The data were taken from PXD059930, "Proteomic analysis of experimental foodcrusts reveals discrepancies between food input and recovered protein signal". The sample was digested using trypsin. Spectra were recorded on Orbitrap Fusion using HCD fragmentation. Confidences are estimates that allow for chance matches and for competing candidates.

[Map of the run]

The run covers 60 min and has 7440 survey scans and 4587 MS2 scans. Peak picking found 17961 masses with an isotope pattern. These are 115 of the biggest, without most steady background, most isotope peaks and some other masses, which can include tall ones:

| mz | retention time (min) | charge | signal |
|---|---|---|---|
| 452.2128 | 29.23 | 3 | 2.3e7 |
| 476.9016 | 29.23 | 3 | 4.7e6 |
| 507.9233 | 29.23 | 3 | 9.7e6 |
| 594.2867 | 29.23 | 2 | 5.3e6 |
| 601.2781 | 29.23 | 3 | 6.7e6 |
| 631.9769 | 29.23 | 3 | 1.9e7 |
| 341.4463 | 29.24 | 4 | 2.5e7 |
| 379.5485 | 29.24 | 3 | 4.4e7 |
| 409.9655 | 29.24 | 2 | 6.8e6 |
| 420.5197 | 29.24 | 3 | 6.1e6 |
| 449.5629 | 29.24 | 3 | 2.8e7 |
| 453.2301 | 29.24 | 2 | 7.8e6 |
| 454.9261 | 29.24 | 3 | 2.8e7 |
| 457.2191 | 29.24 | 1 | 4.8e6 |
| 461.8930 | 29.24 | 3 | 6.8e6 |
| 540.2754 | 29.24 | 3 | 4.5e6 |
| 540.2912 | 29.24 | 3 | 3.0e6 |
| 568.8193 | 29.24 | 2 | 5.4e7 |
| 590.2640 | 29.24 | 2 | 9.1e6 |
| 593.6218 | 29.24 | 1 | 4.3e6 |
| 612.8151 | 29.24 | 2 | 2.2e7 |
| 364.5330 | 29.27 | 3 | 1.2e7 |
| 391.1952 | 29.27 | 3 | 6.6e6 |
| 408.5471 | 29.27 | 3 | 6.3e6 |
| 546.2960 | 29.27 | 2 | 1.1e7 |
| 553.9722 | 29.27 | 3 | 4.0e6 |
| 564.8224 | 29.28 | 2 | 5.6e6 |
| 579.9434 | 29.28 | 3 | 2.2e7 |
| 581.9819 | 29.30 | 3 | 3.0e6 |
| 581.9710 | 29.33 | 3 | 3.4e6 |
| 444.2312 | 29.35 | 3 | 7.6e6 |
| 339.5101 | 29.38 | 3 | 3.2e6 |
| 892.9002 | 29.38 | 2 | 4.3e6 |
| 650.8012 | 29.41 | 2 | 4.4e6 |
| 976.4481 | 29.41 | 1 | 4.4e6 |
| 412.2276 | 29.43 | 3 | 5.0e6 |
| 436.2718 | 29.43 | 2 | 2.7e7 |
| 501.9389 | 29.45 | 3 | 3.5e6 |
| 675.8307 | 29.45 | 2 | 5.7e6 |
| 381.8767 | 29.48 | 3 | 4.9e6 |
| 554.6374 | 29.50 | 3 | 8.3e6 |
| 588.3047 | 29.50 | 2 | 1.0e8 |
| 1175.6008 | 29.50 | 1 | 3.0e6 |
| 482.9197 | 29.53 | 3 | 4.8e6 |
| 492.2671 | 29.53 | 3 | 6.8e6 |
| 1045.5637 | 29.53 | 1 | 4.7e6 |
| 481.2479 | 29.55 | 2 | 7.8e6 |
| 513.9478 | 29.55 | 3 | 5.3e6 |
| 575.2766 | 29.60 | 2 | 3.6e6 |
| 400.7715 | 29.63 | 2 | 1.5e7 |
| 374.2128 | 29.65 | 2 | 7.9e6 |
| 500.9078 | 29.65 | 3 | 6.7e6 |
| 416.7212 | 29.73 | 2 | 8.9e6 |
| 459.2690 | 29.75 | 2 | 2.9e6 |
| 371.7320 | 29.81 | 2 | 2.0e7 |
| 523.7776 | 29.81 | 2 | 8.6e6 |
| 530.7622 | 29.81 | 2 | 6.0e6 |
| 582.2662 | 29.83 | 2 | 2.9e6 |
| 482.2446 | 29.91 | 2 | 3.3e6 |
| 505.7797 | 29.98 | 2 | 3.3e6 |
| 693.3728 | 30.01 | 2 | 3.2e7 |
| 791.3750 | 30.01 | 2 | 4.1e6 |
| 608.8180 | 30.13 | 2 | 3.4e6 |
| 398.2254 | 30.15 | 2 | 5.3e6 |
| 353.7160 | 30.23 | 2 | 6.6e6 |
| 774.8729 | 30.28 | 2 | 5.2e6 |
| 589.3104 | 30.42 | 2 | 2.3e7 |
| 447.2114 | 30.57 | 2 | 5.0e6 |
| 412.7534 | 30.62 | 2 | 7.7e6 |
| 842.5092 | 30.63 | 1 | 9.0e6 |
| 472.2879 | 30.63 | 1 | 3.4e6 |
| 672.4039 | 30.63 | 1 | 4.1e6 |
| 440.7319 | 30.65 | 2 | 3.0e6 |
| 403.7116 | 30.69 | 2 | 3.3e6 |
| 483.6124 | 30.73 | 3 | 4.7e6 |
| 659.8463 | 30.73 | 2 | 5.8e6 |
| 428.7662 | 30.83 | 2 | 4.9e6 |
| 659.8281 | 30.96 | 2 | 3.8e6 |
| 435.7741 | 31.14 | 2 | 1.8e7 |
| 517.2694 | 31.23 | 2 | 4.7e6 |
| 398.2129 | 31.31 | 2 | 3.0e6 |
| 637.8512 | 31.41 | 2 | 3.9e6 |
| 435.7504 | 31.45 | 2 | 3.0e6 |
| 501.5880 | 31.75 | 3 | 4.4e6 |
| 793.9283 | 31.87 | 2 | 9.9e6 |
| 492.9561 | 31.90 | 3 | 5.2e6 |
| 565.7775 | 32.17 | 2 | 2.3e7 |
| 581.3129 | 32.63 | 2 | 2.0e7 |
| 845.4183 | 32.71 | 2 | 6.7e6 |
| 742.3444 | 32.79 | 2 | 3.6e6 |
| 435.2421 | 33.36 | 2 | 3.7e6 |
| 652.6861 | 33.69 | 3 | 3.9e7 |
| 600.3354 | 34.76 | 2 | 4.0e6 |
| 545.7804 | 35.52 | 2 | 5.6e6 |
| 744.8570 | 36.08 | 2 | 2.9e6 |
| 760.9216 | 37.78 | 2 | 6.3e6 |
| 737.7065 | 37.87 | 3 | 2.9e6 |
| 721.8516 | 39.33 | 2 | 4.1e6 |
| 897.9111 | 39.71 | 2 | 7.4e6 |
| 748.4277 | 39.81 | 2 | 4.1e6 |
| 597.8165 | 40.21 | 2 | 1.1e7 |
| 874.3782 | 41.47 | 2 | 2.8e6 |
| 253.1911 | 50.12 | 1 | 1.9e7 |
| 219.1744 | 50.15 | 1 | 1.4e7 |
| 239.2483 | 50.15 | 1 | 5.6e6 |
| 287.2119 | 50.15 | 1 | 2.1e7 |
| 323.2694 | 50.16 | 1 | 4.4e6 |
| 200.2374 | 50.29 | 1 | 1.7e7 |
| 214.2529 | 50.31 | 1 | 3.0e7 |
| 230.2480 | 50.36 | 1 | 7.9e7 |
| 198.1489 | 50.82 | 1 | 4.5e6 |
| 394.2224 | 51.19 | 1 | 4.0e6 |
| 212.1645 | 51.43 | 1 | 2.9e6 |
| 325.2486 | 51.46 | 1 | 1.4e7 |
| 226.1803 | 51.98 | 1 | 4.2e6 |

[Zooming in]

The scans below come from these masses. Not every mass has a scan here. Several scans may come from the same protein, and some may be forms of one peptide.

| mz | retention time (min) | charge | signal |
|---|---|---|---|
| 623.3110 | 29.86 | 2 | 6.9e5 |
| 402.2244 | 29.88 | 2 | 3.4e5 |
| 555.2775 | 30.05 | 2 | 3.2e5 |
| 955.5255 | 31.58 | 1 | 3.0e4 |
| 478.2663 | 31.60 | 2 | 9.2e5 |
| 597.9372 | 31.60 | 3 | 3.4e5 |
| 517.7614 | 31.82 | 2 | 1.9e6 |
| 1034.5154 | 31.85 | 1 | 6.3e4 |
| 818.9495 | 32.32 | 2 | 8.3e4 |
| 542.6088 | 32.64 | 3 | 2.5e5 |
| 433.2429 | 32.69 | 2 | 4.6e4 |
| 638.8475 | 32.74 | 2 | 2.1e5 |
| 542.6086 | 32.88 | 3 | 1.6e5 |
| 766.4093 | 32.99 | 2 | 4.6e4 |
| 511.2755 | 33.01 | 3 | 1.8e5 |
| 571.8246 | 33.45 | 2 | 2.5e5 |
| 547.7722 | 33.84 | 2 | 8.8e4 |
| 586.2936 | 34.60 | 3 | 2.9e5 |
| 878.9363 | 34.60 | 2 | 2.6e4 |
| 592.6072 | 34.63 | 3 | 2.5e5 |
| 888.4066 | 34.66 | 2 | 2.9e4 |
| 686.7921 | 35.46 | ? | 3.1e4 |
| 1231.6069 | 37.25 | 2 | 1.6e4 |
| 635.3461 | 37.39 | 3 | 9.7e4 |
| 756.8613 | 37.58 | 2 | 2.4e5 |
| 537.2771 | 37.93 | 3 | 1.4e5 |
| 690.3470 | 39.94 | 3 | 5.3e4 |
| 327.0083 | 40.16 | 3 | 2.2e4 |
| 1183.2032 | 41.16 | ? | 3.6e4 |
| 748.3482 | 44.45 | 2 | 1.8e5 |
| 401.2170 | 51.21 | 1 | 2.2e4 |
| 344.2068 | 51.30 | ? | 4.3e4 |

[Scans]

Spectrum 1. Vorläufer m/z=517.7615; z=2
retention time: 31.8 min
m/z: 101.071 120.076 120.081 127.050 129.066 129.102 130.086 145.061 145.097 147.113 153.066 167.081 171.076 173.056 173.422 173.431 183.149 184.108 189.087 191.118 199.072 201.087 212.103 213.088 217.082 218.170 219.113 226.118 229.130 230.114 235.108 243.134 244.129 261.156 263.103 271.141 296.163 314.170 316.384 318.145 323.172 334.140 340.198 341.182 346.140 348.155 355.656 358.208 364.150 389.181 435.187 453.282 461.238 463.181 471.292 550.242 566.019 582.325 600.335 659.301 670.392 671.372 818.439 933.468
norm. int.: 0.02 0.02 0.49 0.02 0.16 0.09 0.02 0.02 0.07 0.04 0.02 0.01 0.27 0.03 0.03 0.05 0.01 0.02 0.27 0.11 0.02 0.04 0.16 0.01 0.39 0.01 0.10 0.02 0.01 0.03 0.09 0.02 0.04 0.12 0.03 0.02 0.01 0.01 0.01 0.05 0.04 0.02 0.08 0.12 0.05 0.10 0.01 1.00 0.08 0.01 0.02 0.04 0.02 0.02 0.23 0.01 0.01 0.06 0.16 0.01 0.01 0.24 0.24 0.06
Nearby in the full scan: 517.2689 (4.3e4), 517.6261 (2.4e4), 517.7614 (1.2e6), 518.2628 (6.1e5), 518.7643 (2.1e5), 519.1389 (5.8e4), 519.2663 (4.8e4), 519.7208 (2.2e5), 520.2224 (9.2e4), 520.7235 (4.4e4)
Fragment matches: 120.081 imm(F), 129.102 y1-H2O, 130.086 y1-NH3, 147.113 y1, 184.108 int. PN-CO, 189.087 a2, 191.118 int. FA-CO, 199.072 b2-H2O, 201.087 int. AE, 212.103 int. PN, 217.082 b2, 219.113 int. FA, 235.108 int. DF-CO, 243.134 int. EL, 244.129 y2-NH3, 261.156 y2, 263.103 int. DF, 314.170 int. AEL, 334.140 int. DFA, 340.198 y3-H2O, 341.182 y3-NH3, 346.140 b3-H2O, 348.155 int. FAE, 358.208 y3, 364.150 b3, 435.187 b4, 453.282 y4-H2O, 461.238 int. FAEL, 463.181 int. DFAE, 471.292 y4, 582.325 y5-H2O, 600.335 y5, 659.301 b6-H2O, 671.372 y6, 818.439 y7, 933.468 y8
Plausible peptides:
1. TDFAELPNK (prob. 99%)

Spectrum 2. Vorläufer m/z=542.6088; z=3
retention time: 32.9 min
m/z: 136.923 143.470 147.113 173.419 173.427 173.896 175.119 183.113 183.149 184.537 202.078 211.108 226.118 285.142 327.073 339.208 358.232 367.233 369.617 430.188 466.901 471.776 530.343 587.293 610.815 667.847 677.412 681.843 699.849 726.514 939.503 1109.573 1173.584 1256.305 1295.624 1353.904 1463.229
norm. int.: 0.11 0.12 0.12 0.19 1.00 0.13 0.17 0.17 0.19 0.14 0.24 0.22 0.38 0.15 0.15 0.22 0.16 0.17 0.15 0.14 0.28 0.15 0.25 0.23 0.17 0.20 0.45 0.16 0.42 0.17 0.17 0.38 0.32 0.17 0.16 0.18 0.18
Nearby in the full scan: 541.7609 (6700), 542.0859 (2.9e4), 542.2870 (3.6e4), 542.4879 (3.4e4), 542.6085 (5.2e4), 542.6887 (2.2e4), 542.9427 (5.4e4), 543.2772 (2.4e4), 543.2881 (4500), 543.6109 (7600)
Fragment matches: 175.119 y1, 211.108 b2-NH3, 339.208 y5^2+, 466.901 y11^3+, 530.343 y4, 587.293 y9^2+, 667.847 y11-CH4SO^2+, 677.412 y5, 699.849 y11^2+, 939.503 y7, 1109.573 y9-CH4SO, 1173.584 y9
Plausible peptides:
1. INPQSM[+15.9949]FDFQVKR (prob. 99%)

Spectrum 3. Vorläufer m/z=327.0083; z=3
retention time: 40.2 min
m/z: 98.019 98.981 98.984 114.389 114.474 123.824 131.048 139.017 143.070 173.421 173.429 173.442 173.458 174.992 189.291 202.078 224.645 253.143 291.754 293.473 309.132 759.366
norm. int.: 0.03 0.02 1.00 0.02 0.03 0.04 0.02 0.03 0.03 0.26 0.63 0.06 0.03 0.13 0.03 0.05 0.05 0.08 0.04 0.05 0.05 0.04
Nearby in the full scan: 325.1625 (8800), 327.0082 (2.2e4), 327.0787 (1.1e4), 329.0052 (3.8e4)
Fragment matches: none
Plausible peptides: no peptide assigned

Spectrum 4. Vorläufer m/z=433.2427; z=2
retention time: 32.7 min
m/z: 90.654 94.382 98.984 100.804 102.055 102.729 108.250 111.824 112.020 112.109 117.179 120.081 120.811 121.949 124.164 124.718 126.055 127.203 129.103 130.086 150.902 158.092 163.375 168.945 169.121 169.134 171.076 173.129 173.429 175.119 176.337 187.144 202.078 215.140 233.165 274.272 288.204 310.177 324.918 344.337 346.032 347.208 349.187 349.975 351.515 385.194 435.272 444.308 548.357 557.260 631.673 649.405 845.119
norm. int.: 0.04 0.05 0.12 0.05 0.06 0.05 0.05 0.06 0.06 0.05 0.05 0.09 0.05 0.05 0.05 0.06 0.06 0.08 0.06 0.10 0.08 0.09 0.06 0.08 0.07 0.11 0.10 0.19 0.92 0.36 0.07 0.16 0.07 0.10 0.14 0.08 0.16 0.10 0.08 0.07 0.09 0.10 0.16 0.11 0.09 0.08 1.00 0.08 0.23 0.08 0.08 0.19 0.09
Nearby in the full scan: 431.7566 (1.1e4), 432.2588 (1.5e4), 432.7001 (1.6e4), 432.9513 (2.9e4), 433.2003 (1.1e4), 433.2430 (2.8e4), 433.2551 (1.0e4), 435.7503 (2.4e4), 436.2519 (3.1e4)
Fragment matches: none
Plausible peptides: no peptide assigned

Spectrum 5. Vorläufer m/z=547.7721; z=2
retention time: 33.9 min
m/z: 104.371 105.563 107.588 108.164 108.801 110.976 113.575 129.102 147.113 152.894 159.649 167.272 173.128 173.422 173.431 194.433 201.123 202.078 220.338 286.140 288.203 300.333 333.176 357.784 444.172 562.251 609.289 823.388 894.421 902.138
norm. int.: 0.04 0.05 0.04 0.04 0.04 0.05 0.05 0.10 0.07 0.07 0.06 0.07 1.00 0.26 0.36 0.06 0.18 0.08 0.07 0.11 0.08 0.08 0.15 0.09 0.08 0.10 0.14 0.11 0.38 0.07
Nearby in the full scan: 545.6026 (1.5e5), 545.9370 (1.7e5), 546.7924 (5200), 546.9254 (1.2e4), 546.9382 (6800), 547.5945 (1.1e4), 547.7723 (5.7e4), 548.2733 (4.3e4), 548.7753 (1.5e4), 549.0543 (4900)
Fragment matches: 129.102 y1-H2O, 147.113 y1, 173.128 a2, 201.123 b2, 286.140 int. VAD, 333.176 y3, 609.289 y5, 823.388 y7, 894.421 y8
Plausible peptides:
1. TVADVFEADK (prob. 99%)

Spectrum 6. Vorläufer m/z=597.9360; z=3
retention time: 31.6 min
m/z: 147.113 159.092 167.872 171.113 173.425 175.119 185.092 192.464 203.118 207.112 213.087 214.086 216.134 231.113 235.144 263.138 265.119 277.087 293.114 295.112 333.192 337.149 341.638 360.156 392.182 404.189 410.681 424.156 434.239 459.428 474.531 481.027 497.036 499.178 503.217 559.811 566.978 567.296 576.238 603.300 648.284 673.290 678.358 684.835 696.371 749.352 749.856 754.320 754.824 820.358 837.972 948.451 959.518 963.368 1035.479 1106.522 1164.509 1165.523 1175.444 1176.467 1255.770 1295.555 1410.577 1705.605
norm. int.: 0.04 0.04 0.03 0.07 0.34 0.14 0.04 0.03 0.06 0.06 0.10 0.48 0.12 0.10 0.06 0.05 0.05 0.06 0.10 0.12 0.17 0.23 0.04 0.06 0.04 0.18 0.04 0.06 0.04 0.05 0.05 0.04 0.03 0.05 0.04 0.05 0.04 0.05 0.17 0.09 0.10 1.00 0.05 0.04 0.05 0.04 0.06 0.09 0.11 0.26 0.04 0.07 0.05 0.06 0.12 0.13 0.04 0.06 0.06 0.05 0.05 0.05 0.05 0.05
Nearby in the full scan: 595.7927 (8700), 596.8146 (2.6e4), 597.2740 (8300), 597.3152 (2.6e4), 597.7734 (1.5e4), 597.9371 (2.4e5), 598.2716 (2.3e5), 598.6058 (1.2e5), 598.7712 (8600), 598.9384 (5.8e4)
Fragment matches: 171.113 int. VA, 175.119 y1, 216.134 int. SK, 231.113 b2-CH4SO, 235.144 int. YV-CO, 263.138 int. YV, 265.119 int. EY-CO, 277.087 int. M[+15.9949]E, 293.114 int. EY, 295.112 b2, 337.149 y6^2+, 360.156 b3-CH4SO, 392.182 int. EYV, 404.189 y3, 410.681 y7^2+, 424.156 b3, 434.239 int. ASKF, 499.178 int. PGDND, 576.238 y5, 603.300 y11^2+, 673.290 y6, 684.835 y12^2+, 749.352 y13^2+, 749.856 y13^2+ isotope, 820.358 y7, 948.451 y8, 1035.479 y9, 1106.522 y10
Plausible peptides:
1. FM[+15.9949]EYVASKFPGDNDR (prob. 99%)

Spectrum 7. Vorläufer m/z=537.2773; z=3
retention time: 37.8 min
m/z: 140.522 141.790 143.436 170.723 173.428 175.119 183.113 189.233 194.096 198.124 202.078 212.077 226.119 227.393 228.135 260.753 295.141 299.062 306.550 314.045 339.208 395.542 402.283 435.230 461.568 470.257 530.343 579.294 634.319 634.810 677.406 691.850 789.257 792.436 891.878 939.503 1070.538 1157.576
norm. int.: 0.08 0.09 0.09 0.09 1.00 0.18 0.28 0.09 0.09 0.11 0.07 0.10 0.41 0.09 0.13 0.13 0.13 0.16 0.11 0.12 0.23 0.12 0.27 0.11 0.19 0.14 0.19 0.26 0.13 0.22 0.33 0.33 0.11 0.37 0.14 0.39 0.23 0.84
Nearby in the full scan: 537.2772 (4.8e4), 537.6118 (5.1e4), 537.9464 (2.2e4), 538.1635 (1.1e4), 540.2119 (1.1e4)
Relative to scan 2, this peptide measures about 15.99 Da lighter. Shared peaks include that scan's y1, y4, y5, y5^2+ and y7. Moved by the same mass, divided by the ion's charge: that scan's y9 to 1157.576, y9^2+ to 579.294, y11^2+ to 691.850, y11^3+ to 461.568.
Fragment matches: 175.119 y1, 198.124 int. PQ-CO, 226.119 int. PQ, 228.135 b2, 339.208 y5^2+, 402.283 y3, 435.230 b4-H2O, 461.568 y11^3+, 470.257 y7^2+, 530.343 y4, 579.294 y9^2+, 634.319 y10-H2O^2+, 634.810 y10-NH3^2+, 677.406 y5, 691.850 y11^2+, 792.436 y6, 939.503 y7, 1070.538 y8, 1157.576 y9
Plausible peptides:
1. INPQSMFDFQVKR (prob. 99%)

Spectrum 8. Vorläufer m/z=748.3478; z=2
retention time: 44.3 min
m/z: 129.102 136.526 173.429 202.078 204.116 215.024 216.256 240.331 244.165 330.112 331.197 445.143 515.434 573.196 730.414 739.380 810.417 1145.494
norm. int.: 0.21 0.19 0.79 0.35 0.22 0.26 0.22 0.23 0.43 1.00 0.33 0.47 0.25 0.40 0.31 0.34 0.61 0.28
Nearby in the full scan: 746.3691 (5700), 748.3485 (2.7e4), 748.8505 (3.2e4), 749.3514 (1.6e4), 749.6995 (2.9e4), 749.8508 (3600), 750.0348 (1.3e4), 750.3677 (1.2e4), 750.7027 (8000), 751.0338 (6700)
Fragment matches: 129.102 y1-H2O, 244.165 y2, 330.112 b3, 331.197 y3, 445.143 b4, 573.196 b5, 739.380 y7, 810.417 y8
Plausible peptides:
1. [-17.0265]-QAM[+15.9949]DQIAGGFFSPK (prob. 99%)

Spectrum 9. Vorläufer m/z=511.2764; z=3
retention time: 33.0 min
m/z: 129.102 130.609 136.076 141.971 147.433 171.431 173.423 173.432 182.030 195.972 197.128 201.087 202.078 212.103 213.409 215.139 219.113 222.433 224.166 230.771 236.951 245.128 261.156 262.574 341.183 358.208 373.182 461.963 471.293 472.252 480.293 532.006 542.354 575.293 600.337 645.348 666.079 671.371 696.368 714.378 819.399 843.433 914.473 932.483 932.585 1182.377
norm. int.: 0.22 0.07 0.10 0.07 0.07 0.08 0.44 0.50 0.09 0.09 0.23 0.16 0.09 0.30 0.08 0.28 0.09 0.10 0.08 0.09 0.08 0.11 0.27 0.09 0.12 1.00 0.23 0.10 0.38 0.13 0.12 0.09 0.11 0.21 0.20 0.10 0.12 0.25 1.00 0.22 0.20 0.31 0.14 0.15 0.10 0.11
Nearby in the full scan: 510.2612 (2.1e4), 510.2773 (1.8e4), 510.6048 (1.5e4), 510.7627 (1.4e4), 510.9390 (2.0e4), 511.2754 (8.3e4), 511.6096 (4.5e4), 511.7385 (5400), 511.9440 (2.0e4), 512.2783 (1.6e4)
Relative to scan 1, the neutral mass is about 497.30 Da heavier. Shared peaks include that scan's y2, y3, y4, y5 and y6. Moved by the same mass: that scan's b2 to 714.378 (b6 here), b4 to 932.483 (b8 here).
Fragment matches: 129.102 y1-H2O, 201.087 int. AE, 212.103 int. PN, 215.139 a2, 219.113 int. FA, 261.156 y2, 341.183 y3-NH3, 358.208 y3, 373.182 int. RTD, 471.293 y4, 472.252 int. VRTD, 480.293 b4-H2O, 600.337 y5, 645.348 y11^2+, 671.371 y6, 696.368 b6-H2O, 714.378 b6, 843.433 b7-H2O, 914.473 b8-H2O, 932.483 b8
Plausible peptides:
1. EIVRTDFAELPNK (prob. 99%)

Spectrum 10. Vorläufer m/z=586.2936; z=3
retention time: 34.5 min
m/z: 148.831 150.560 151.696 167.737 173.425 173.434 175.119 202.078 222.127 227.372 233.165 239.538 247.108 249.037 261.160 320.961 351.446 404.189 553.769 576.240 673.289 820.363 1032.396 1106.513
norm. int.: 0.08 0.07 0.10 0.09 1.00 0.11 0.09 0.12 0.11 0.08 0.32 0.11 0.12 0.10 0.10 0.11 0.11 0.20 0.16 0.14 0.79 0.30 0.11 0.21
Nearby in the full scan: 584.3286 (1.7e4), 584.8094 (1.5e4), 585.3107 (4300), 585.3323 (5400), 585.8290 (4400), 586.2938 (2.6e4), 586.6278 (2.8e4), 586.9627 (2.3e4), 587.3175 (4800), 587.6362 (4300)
Fragment matches: 175.119 y1, 233.165 a2, 261.160 b2, 404.189 y3, 553.769 y10^2+, 576.240 y5, 673.289 y6, 820.363 y7, 1106.513 y10
Plausible peptides:
1. FLQYVASKFPGDNDR (prob. 99%)

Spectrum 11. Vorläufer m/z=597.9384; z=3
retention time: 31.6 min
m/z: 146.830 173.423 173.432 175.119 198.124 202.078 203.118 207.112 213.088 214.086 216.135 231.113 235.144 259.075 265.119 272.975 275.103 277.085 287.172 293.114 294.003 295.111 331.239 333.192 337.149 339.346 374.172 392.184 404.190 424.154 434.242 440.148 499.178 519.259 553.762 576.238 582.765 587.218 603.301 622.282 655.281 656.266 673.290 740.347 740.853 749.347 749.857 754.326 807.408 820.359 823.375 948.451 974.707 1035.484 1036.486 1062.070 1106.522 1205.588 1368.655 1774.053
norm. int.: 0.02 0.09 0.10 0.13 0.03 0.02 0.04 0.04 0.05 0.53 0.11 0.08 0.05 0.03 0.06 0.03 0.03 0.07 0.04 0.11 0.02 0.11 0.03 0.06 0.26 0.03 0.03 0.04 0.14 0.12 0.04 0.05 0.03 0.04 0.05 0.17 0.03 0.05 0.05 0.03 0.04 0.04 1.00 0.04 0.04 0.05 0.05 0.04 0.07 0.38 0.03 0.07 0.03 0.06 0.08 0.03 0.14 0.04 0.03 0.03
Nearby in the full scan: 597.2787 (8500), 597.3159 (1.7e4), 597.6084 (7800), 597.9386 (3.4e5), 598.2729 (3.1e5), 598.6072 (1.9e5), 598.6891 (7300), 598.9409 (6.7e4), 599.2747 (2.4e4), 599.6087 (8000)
The same precursor as scan 6 and at about the same time. Shared peaks include that scan's y6, y6^2+, y7, y8, y9, y10, y11^2+ and y13^2+.
Fragment matches: 175.119 y1, 198.124 int. SK-H2O, 216.135 int. SK, 231.113 b2-CH4SO, 259.075 int. M[+15.9949]E-H2O, 265.119 int. EY-CO, 275.103 int. EY-H2O, 277.085 int. M[+15.9949]E, 287.172 int. ASK, 293.114 int. EY, 295.111 b2, 337.149 y6^2+, 374.172 int. EYV-H2O, 392.184 int. EYV, 404.190 y3, 424.154 b3, 434.242 int. ASKF, 440.148 int. M[+15.9949]EY, 499.178 int. PGDND, 553.762 y10^2+, 576.238 y5, 587.218 b4, 603.301 y11^2+, 655.281 y6-H2O, 656.266 y6-NH3, 673.290 y6, 740.347 y13-H2O^2+, 740.853 y13-H2O^2+ isotope, 749.347 y13^2+, 820.359 y7, 948.451 y8, 1035.484 y9, 1106.522 y10, 1205.588 y11, 1368.655 y12
Plausible peptides:
1. FM[+15.9949]EYVASKFPGDNDR (prob. 99%)

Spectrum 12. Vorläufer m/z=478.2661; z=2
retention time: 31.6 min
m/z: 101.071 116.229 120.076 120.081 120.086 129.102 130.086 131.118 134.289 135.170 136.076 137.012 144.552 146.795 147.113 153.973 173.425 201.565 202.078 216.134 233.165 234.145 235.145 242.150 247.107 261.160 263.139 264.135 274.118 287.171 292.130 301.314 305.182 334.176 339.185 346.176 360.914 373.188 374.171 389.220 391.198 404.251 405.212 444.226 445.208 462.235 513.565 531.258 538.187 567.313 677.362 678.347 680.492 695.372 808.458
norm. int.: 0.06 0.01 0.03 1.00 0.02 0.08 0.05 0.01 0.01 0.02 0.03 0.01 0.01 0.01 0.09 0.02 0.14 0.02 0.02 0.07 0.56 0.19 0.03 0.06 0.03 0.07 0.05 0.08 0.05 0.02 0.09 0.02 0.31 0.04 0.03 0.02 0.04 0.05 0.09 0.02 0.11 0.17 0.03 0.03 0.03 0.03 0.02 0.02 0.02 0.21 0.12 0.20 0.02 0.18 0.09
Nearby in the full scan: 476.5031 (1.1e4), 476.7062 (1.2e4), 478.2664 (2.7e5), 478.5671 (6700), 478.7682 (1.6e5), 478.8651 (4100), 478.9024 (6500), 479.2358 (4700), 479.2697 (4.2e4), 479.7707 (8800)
Fragment matches: 101.071 imm(Q), 120.081 imm(F), 129.102 y1-H2O, 130.086 y1-NH3, 136.076 imm(Y), 147.113 y1, 216.134 y2-H2O, 233.165 a2, 234.145 y2, 235.145 int. YV-CO, 242.150 int. LQ, 261.160 b2, 263.139 int. YV, 264.135 int. QY-CO, 287.171 y3-H2O, 292.130 int. QY, 305.182 y3, 334.176 int. YVA, 339.185 y6-H2O^2+, 389.220 b3, 391.198 int. QYV, 404.251 y4, 405.212 int. LQY, 462.235 int. QYVA, 567.313 y5, 677.362 y6-H2O, 678.347 y6-NH3, 695.372 y6, 808.458 y7
Plausible peptides:
1. FLQYVASK (prob. 99%)

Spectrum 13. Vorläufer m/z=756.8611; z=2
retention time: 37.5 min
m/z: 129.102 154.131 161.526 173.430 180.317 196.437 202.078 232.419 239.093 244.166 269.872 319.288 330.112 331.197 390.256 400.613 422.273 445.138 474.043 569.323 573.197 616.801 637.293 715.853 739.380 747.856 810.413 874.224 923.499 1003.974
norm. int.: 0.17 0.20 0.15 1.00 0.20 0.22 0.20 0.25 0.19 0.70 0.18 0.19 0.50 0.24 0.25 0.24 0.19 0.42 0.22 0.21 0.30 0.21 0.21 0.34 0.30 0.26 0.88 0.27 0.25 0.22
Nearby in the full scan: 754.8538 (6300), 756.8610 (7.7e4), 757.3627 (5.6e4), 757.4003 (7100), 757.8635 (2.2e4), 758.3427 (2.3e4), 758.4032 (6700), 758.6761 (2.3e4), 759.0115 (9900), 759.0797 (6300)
Against scan 8, the neutral mass is about 17.03 Da heavier. Shared peaks include that scan's y2, y3, y7 and y8.
Fragment matches: 129.102 y1-H2O, 244.166 y2, 330.112 b3-NH3, 331.197 y3, 445.138 b4-NH3, 573.197 b5-NH3, 739.380 y7, 747.856 parent-H2O^2+, 810.413 y8, 923.499 y9
Plausible peptides:
1. QAM[+15.9949]DQIAGGFFSPK (prob. 90%)

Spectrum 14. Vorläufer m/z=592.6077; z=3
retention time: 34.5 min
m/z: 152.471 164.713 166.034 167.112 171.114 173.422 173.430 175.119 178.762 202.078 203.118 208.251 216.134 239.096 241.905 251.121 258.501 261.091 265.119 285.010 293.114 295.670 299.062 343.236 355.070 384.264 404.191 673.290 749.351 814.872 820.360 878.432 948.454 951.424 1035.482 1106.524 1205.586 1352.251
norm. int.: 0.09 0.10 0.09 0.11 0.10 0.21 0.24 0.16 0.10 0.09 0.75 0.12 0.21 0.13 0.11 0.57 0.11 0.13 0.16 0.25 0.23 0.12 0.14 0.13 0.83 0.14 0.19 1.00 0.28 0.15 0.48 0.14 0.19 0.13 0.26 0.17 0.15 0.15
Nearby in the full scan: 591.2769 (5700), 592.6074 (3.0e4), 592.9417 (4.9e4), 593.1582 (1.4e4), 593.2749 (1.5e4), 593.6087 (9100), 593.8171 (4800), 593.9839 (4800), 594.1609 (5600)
Against scan 6, the neutral mass is about 15.98 Da lighter. Shared peaks include scan 6's y1, y3, y6, y7, y8, y9, y10 and y13^2+.
Fragment matches: 171.114 int. VA, 175.119 y1, 216.134 int. SK, 251.121 a2, 261.091 int. ME, 265.119 int. EY-CO, 293.114 int. EY, 404.191 y3, 673.290 y6, 749.351 y13^2+, 814.872 y14^2+, 820.360 y7, 948.454 y8, 1035.482 y9, 1106.524 y10, 1205.586 y11
Plausible peptides:
1. FMEYVASKFPGDNDR (prob. 99%)

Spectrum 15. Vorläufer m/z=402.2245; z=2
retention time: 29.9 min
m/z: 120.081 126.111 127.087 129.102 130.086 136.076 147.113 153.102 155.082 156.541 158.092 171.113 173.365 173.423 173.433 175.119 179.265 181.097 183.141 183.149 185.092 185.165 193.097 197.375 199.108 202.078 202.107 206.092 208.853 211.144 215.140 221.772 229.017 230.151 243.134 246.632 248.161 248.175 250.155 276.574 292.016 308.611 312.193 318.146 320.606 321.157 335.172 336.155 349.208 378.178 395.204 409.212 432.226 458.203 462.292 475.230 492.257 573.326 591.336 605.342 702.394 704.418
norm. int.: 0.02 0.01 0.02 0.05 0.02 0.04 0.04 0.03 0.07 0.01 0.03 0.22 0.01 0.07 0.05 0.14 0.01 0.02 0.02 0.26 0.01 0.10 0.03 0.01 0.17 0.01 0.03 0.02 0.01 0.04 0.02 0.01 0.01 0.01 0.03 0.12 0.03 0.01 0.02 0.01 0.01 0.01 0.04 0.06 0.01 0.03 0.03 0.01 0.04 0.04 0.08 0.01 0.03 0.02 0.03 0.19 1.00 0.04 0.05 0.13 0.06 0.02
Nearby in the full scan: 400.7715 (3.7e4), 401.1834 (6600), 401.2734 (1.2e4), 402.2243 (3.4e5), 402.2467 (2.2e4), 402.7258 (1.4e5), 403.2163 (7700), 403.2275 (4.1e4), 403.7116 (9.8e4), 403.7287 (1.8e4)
Fragment matches: 127.087 int. PG-CO, 136.076 imm(Y), 155.082 int. PG, 158.092 y1-NH3, 171.113 a2, 175.119 y1, 181.097 b2-H2O, 183.149 int. PI-CO, 199.108 b2, 211.144 int. PI, 246.632 y4^2+, 312.193 b3, 318.146 int. PGY, 321.157 y2-NH3, 378.178 y3-NH3, 395.204 y3, 475.230 y4-NH3, 492.257 y4, 605.342 y5, 702.394 y6
Plausible peptides:
1. TPIPGYR (prob. 98%)

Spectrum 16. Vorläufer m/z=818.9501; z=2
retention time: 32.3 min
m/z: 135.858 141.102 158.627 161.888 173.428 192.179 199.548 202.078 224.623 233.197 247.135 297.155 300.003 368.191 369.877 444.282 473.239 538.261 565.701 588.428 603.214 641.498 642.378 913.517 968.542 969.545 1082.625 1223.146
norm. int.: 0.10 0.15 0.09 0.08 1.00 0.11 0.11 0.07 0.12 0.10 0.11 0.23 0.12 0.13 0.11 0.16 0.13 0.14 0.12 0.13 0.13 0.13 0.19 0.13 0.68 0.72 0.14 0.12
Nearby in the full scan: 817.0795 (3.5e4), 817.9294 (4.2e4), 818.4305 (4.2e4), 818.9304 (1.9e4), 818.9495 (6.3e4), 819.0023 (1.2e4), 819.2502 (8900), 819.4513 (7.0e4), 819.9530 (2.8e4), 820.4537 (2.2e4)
Fragment matches: 141.102 a2, 297.155 int. PAQ, 368.191 b4, 444.282 y4, 538.261 b6-H2O, 642.378 y6, 968.542 y9, 969.545 y9 isotope
Plausible peptides:
1. APAQTSIPQTPTPSLK (prob. 90%)

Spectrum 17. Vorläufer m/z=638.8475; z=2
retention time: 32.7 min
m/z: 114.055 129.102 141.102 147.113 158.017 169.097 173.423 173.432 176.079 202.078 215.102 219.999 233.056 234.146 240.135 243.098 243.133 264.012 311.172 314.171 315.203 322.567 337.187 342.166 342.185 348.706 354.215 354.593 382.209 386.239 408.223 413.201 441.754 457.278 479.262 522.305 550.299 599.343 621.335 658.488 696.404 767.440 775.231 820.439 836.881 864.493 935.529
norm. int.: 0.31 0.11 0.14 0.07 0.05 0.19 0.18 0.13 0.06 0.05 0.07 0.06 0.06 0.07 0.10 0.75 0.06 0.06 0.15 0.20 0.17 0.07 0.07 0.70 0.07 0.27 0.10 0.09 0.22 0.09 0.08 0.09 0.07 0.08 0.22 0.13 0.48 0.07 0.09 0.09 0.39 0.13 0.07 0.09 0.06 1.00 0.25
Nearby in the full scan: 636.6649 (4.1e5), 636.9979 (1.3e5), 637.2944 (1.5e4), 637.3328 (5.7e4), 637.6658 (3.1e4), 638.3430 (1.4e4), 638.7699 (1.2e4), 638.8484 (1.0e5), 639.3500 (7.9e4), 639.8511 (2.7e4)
Fragment matches: 114.055 b1, 129.102 y1-H2O, 141.102 int. AP-CO, 147.113 y1, 169.097 int. AP, 215.102 a2, 240.135 int. APA, 243.098 b2, 311.172 int. APAA, 314.171 a3, 315.203 y3, 337.187 int. APAP, 342.166 b3, 348.706 y8^2+, 382.209 int. PAAAA, 386.239 y4, 408.223 int. PAPAA, 413.201 b4, 457.278 y5, 479.262 int. PAPAAA, 696.404 y8, 767.440 y9, 864.493 y10, 935.529 y11
Plausible peptides:
1. [+42.0106]-AEVAPAPAAAAPAK (prob. 99%)

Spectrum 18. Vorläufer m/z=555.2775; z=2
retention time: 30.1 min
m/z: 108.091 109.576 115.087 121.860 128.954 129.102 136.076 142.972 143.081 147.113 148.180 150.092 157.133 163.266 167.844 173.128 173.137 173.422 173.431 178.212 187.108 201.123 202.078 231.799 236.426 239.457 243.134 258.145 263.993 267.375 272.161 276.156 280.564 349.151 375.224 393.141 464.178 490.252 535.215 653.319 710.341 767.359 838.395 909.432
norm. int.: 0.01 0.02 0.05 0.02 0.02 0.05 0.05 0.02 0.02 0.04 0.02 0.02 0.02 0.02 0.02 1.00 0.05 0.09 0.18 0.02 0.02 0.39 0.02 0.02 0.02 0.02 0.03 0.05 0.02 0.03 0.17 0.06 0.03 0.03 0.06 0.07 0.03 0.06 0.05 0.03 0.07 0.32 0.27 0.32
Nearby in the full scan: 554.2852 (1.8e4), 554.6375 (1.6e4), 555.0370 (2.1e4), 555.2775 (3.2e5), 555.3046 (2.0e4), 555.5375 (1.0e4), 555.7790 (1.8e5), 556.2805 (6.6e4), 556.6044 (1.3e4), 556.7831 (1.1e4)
Fragment matches: 115.087 int. AA-CO, 129.102 y1-H2O, 136.076 imm(Y), 143.081 int. AA, 147.113 y1, 173.128 a2, 201.123 b2, 258.145 y2-H2O, 272.161 b3, 276.156 y2, 349.151 int. AGGY, 375.224 y3, 393.141 int. GGYD, 490.252 y4, 653.319 y5, 710.341 y6, 767.359 y7, 838.395 y8, 909.432 y9
Plausible peptides:
1. SLAAGGYDVEK (prob. 99%)

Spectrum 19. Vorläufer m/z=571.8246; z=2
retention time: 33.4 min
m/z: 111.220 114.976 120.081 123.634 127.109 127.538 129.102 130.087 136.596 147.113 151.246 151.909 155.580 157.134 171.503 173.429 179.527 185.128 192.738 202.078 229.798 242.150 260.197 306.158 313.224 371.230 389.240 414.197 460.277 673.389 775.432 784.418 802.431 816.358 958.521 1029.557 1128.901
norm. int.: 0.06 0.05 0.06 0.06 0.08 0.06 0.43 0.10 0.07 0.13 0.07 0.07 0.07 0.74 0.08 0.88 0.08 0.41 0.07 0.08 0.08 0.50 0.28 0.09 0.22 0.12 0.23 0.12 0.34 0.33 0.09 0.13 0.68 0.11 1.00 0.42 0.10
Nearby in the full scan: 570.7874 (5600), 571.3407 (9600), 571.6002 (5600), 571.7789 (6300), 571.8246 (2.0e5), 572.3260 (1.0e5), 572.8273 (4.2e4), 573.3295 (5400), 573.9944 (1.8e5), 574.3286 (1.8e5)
Fragment matches: 129.102 y1-H2O, 130.087 y1-NH3, 147.113 y1, 157.134 a2, 185.128 b2, 242.150 b3, 260.197 y2, 371.230 y3-H2O, 389.240 y3, 414.197 int. ENVA, 460.277 y4, 673.389 y6, 784.418 y7-H2O, 802.431 y7, 958.521 y9, 1029.557 y10
Plausible peptides:
1. LAGVENVAELK (prob. 99%)

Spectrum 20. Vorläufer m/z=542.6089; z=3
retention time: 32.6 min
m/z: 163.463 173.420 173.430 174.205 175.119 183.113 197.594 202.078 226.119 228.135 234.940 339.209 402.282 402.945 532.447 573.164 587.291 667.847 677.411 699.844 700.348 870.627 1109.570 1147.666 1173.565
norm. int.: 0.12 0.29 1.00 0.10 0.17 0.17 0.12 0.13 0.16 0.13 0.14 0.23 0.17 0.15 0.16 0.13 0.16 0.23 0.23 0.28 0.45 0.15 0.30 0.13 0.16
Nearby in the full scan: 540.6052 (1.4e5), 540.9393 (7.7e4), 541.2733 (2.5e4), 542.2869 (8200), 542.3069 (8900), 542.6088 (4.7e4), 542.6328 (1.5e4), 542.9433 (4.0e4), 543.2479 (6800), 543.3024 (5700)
Same precursor as scan 2 and at about the same time. Recurring here: scan 2's y1, y5, y5^2+, y9, y9^2+ and y11^2+.
Fragment matches: 175.119 y1, 228.135 b2, 339.209 y5^2+, 402.282 y3, 587.291 y9^2+, 667.847 y11-CH4SO^2+, 677.411 y5, 699.844 y11^2+, 700.348 y11^2+ isotope, 1109.570 y9-CH4SO, 1173.565 y9
Plausible peptides:
1. INPQSM[+15.9949]FDFQVKR (prob. 90%)

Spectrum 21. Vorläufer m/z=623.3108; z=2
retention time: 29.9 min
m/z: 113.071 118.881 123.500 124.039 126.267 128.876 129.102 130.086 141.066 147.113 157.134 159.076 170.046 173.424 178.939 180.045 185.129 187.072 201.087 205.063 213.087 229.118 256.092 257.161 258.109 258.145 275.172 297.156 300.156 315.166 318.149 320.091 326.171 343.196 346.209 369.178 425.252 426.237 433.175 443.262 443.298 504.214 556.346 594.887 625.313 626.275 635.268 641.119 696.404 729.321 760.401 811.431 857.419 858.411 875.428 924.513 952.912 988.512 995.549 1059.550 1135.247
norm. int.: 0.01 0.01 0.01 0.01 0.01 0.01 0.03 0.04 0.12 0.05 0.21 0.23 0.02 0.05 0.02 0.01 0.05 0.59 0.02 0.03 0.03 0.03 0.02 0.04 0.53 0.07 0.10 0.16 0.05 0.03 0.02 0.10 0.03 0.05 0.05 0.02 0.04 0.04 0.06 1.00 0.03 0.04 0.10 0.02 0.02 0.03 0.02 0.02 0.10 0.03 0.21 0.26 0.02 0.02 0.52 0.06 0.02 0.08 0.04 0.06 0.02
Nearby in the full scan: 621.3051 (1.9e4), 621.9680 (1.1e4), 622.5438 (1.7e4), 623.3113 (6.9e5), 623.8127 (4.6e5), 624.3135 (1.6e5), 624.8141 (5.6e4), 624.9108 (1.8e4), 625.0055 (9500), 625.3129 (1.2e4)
Fragment matches: 129.102 y1-H2O, 130.086 y1-NH3, 147.113 y1, 157.134 int. AI-CO, 159.076 a2, 185.129 int. AI, 187.072 b2, 201.087 int. EA, 205.063 int. GM[+15.9949], 229.118 int. ID, 257.161 y2-H2O, 258.109 b3, 258.145 y2-NH3, 275.172 y2, 297.156 int. PAQ, 300.156 int. AID, 318.149 int. GM[+15.9949]I, 320.091 int. DGM[+15.9949], 346.209 y3, 425.252 y4-H2O, 426.237 y4-NH3, 433.175 int. IDGM[+15.9949], 443.262 y4, 556.346 y5, 626.275 b7-CH4SO, 696.404 y7-CH4SO, 760.401 y7, 811.431 y8-CH4SO, 857.419 y8-H2O, 858.411 y8-NH3, 875.428 y8, 924.513 y9-CH4SO, 988.512 y9, 995.549 y10-CH4SO, 1059.550 y10
Plausible peptides:
1. GEAIDGM[+15.9949]IPAQK (prob. 99%)

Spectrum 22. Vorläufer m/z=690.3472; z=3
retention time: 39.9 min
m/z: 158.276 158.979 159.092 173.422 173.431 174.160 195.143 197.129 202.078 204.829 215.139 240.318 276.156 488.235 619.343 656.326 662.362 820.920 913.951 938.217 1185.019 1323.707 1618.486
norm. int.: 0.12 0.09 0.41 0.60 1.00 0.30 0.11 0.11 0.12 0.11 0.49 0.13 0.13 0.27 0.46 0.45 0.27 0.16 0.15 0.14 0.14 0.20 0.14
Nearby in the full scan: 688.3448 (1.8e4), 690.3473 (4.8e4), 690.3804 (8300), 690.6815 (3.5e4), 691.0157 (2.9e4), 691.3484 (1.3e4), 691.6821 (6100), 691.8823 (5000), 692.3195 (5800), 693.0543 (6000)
Fragment matches: 159.092 imm(W), 215.139 a2, 276.156 y2, 488.235 y4, 656.326 y6, 662.362 y12^2+, 820.920 y15^2+, 913.951 y16^2+, 1323.707 y12
Plausible peptides:
1. EIWGMEPSLEKIPAPDEK (prob. 90%)

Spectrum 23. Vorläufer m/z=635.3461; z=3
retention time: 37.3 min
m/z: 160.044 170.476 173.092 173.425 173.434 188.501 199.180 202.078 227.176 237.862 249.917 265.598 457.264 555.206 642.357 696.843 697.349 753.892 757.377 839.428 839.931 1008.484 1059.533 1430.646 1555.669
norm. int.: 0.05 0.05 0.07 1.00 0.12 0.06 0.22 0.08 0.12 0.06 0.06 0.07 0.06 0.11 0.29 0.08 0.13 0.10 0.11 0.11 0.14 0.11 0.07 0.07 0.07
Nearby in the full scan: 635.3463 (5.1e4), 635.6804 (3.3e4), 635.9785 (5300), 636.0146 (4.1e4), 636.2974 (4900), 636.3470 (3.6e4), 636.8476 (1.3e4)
Fragment matches: 199.180 a2, 227.176 b2, 642.357 y6, 696.843 y13^2+, 697.349 y13^2+ isotope, 757.377 y7, 839.428 y16^2+, 839.931 y16^2+ isotope, 1008.484 y9
Plausible peptides:
1. LITAIGEVVNHDPVVGDR (prob. 90%)

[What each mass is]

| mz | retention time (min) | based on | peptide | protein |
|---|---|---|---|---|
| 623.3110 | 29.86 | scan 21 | GEAIDGM[+15.9949]IPAQK | ckm2 |
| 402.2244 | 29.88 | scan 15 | TPIPGYR | pygma |
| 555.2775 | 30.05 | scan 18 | SLAAGGYDVEK | Histone H1-like (A0ABM3CL54) |
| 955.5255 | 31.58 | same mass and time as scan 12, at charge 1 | FLQYVASK | pygma |
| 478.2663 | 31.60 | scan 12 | FLQYVASK | pygma |
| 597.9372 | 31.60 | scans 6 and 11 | FM[+15.9949]EYVASKFPGDNDR | a variant or close relative of pygma |
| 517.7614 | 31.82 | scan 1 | TDFAELPNK | pygma (or a close relative) |
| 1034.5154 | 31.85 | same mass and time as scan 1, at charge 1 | TDFAELPNK | pygma (or a close relative) |
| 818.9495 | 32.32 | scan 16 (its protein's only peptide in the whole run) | APAQTSIPQTPTPSLK | LOW QUALITY PROTEIN: myomesin-2 (A0A1S3PV04) (rests on one peptide) |
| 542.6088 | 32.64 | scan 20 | INPQSM[+15.9949]FDFQVKR | pygma |
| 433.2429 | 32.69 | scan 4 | not assigned | - |
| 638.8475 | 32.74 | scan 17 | [+42.0106]-AEVAPAPAAAAPAK | Histone H1-like (A0ABM3CL54) |
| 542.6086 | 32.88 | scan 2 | INPQSM[+15.9949]FDFQVKR | pygma |
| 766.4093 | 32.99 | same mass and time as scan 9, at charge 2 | EIVRTDFAELPNK | pygma (or a close relative) |
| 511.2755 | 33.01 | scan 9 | EIVRTDFAELPNK | pygma (or a close relative) |
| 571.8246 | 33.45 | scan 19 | LAGVENVAELK | pygma |
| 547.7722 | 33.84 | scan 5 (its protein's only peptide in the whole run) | TVADVFEADK | Serine-aspartate repeat-containing protein F isoform X1 (A0A1S3R7M6) (rests on one peptide) |
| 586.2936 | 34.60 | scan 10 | FLQYVASKFPGDNDR | pygma |
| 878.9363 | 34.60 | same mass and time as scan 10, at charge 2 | FLQYVASKFPGDNDR | pygma |
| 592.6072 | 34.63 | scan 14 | FMEYVASKFPGDNDR | a variant or close relative of pygma |
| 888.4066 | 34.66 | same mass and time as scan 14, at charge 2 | FMEYVASKFPGDNDR | a variant or close relative of pygma |
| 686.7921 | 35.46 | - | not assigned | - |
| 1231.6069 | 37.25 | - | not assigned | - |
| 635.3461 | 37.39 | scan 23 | LITAIGEVVNHDPVVGDR | a variant or close relative of pygma |
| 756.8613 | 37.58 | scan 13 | QAM[+15.9949]DQIAGGFFSPK | a variant or close relative of pygma |
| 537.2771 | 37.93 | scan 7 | INPQSMFDFQVKR | pygma |
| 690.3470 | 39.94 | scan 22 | EIWGMEPSLEKIPAPDEK | a variant or close relative of pygma |
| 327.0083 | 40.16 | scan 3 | not assigned | - |
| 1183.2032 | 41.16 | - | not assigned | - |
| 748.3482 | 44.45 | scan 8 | [-17.0265]-QAM[+15.9949]DQIAGGFFSPK | a variant or close relative of pygma |
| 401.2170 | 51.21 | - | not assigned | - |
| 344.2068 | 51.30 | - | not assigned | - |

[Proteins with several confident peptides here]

- Scans 1, 2, 6, 7, 8, 9, 10, 11, 12, 13, 14, 15, 19, 20, 22 and 23: 11 peptides of Alpha-1,4 glucan phosphorylase (pygma, B5DG55, Salmo salar) or of its close relatives.
- Scans 17 and 18: 2 peptides of Histone H1-like (LOC123725480, A0ABM3CL54, Salmo salar). These scans cover residues 46-59 and 101-111 of its 251 residues.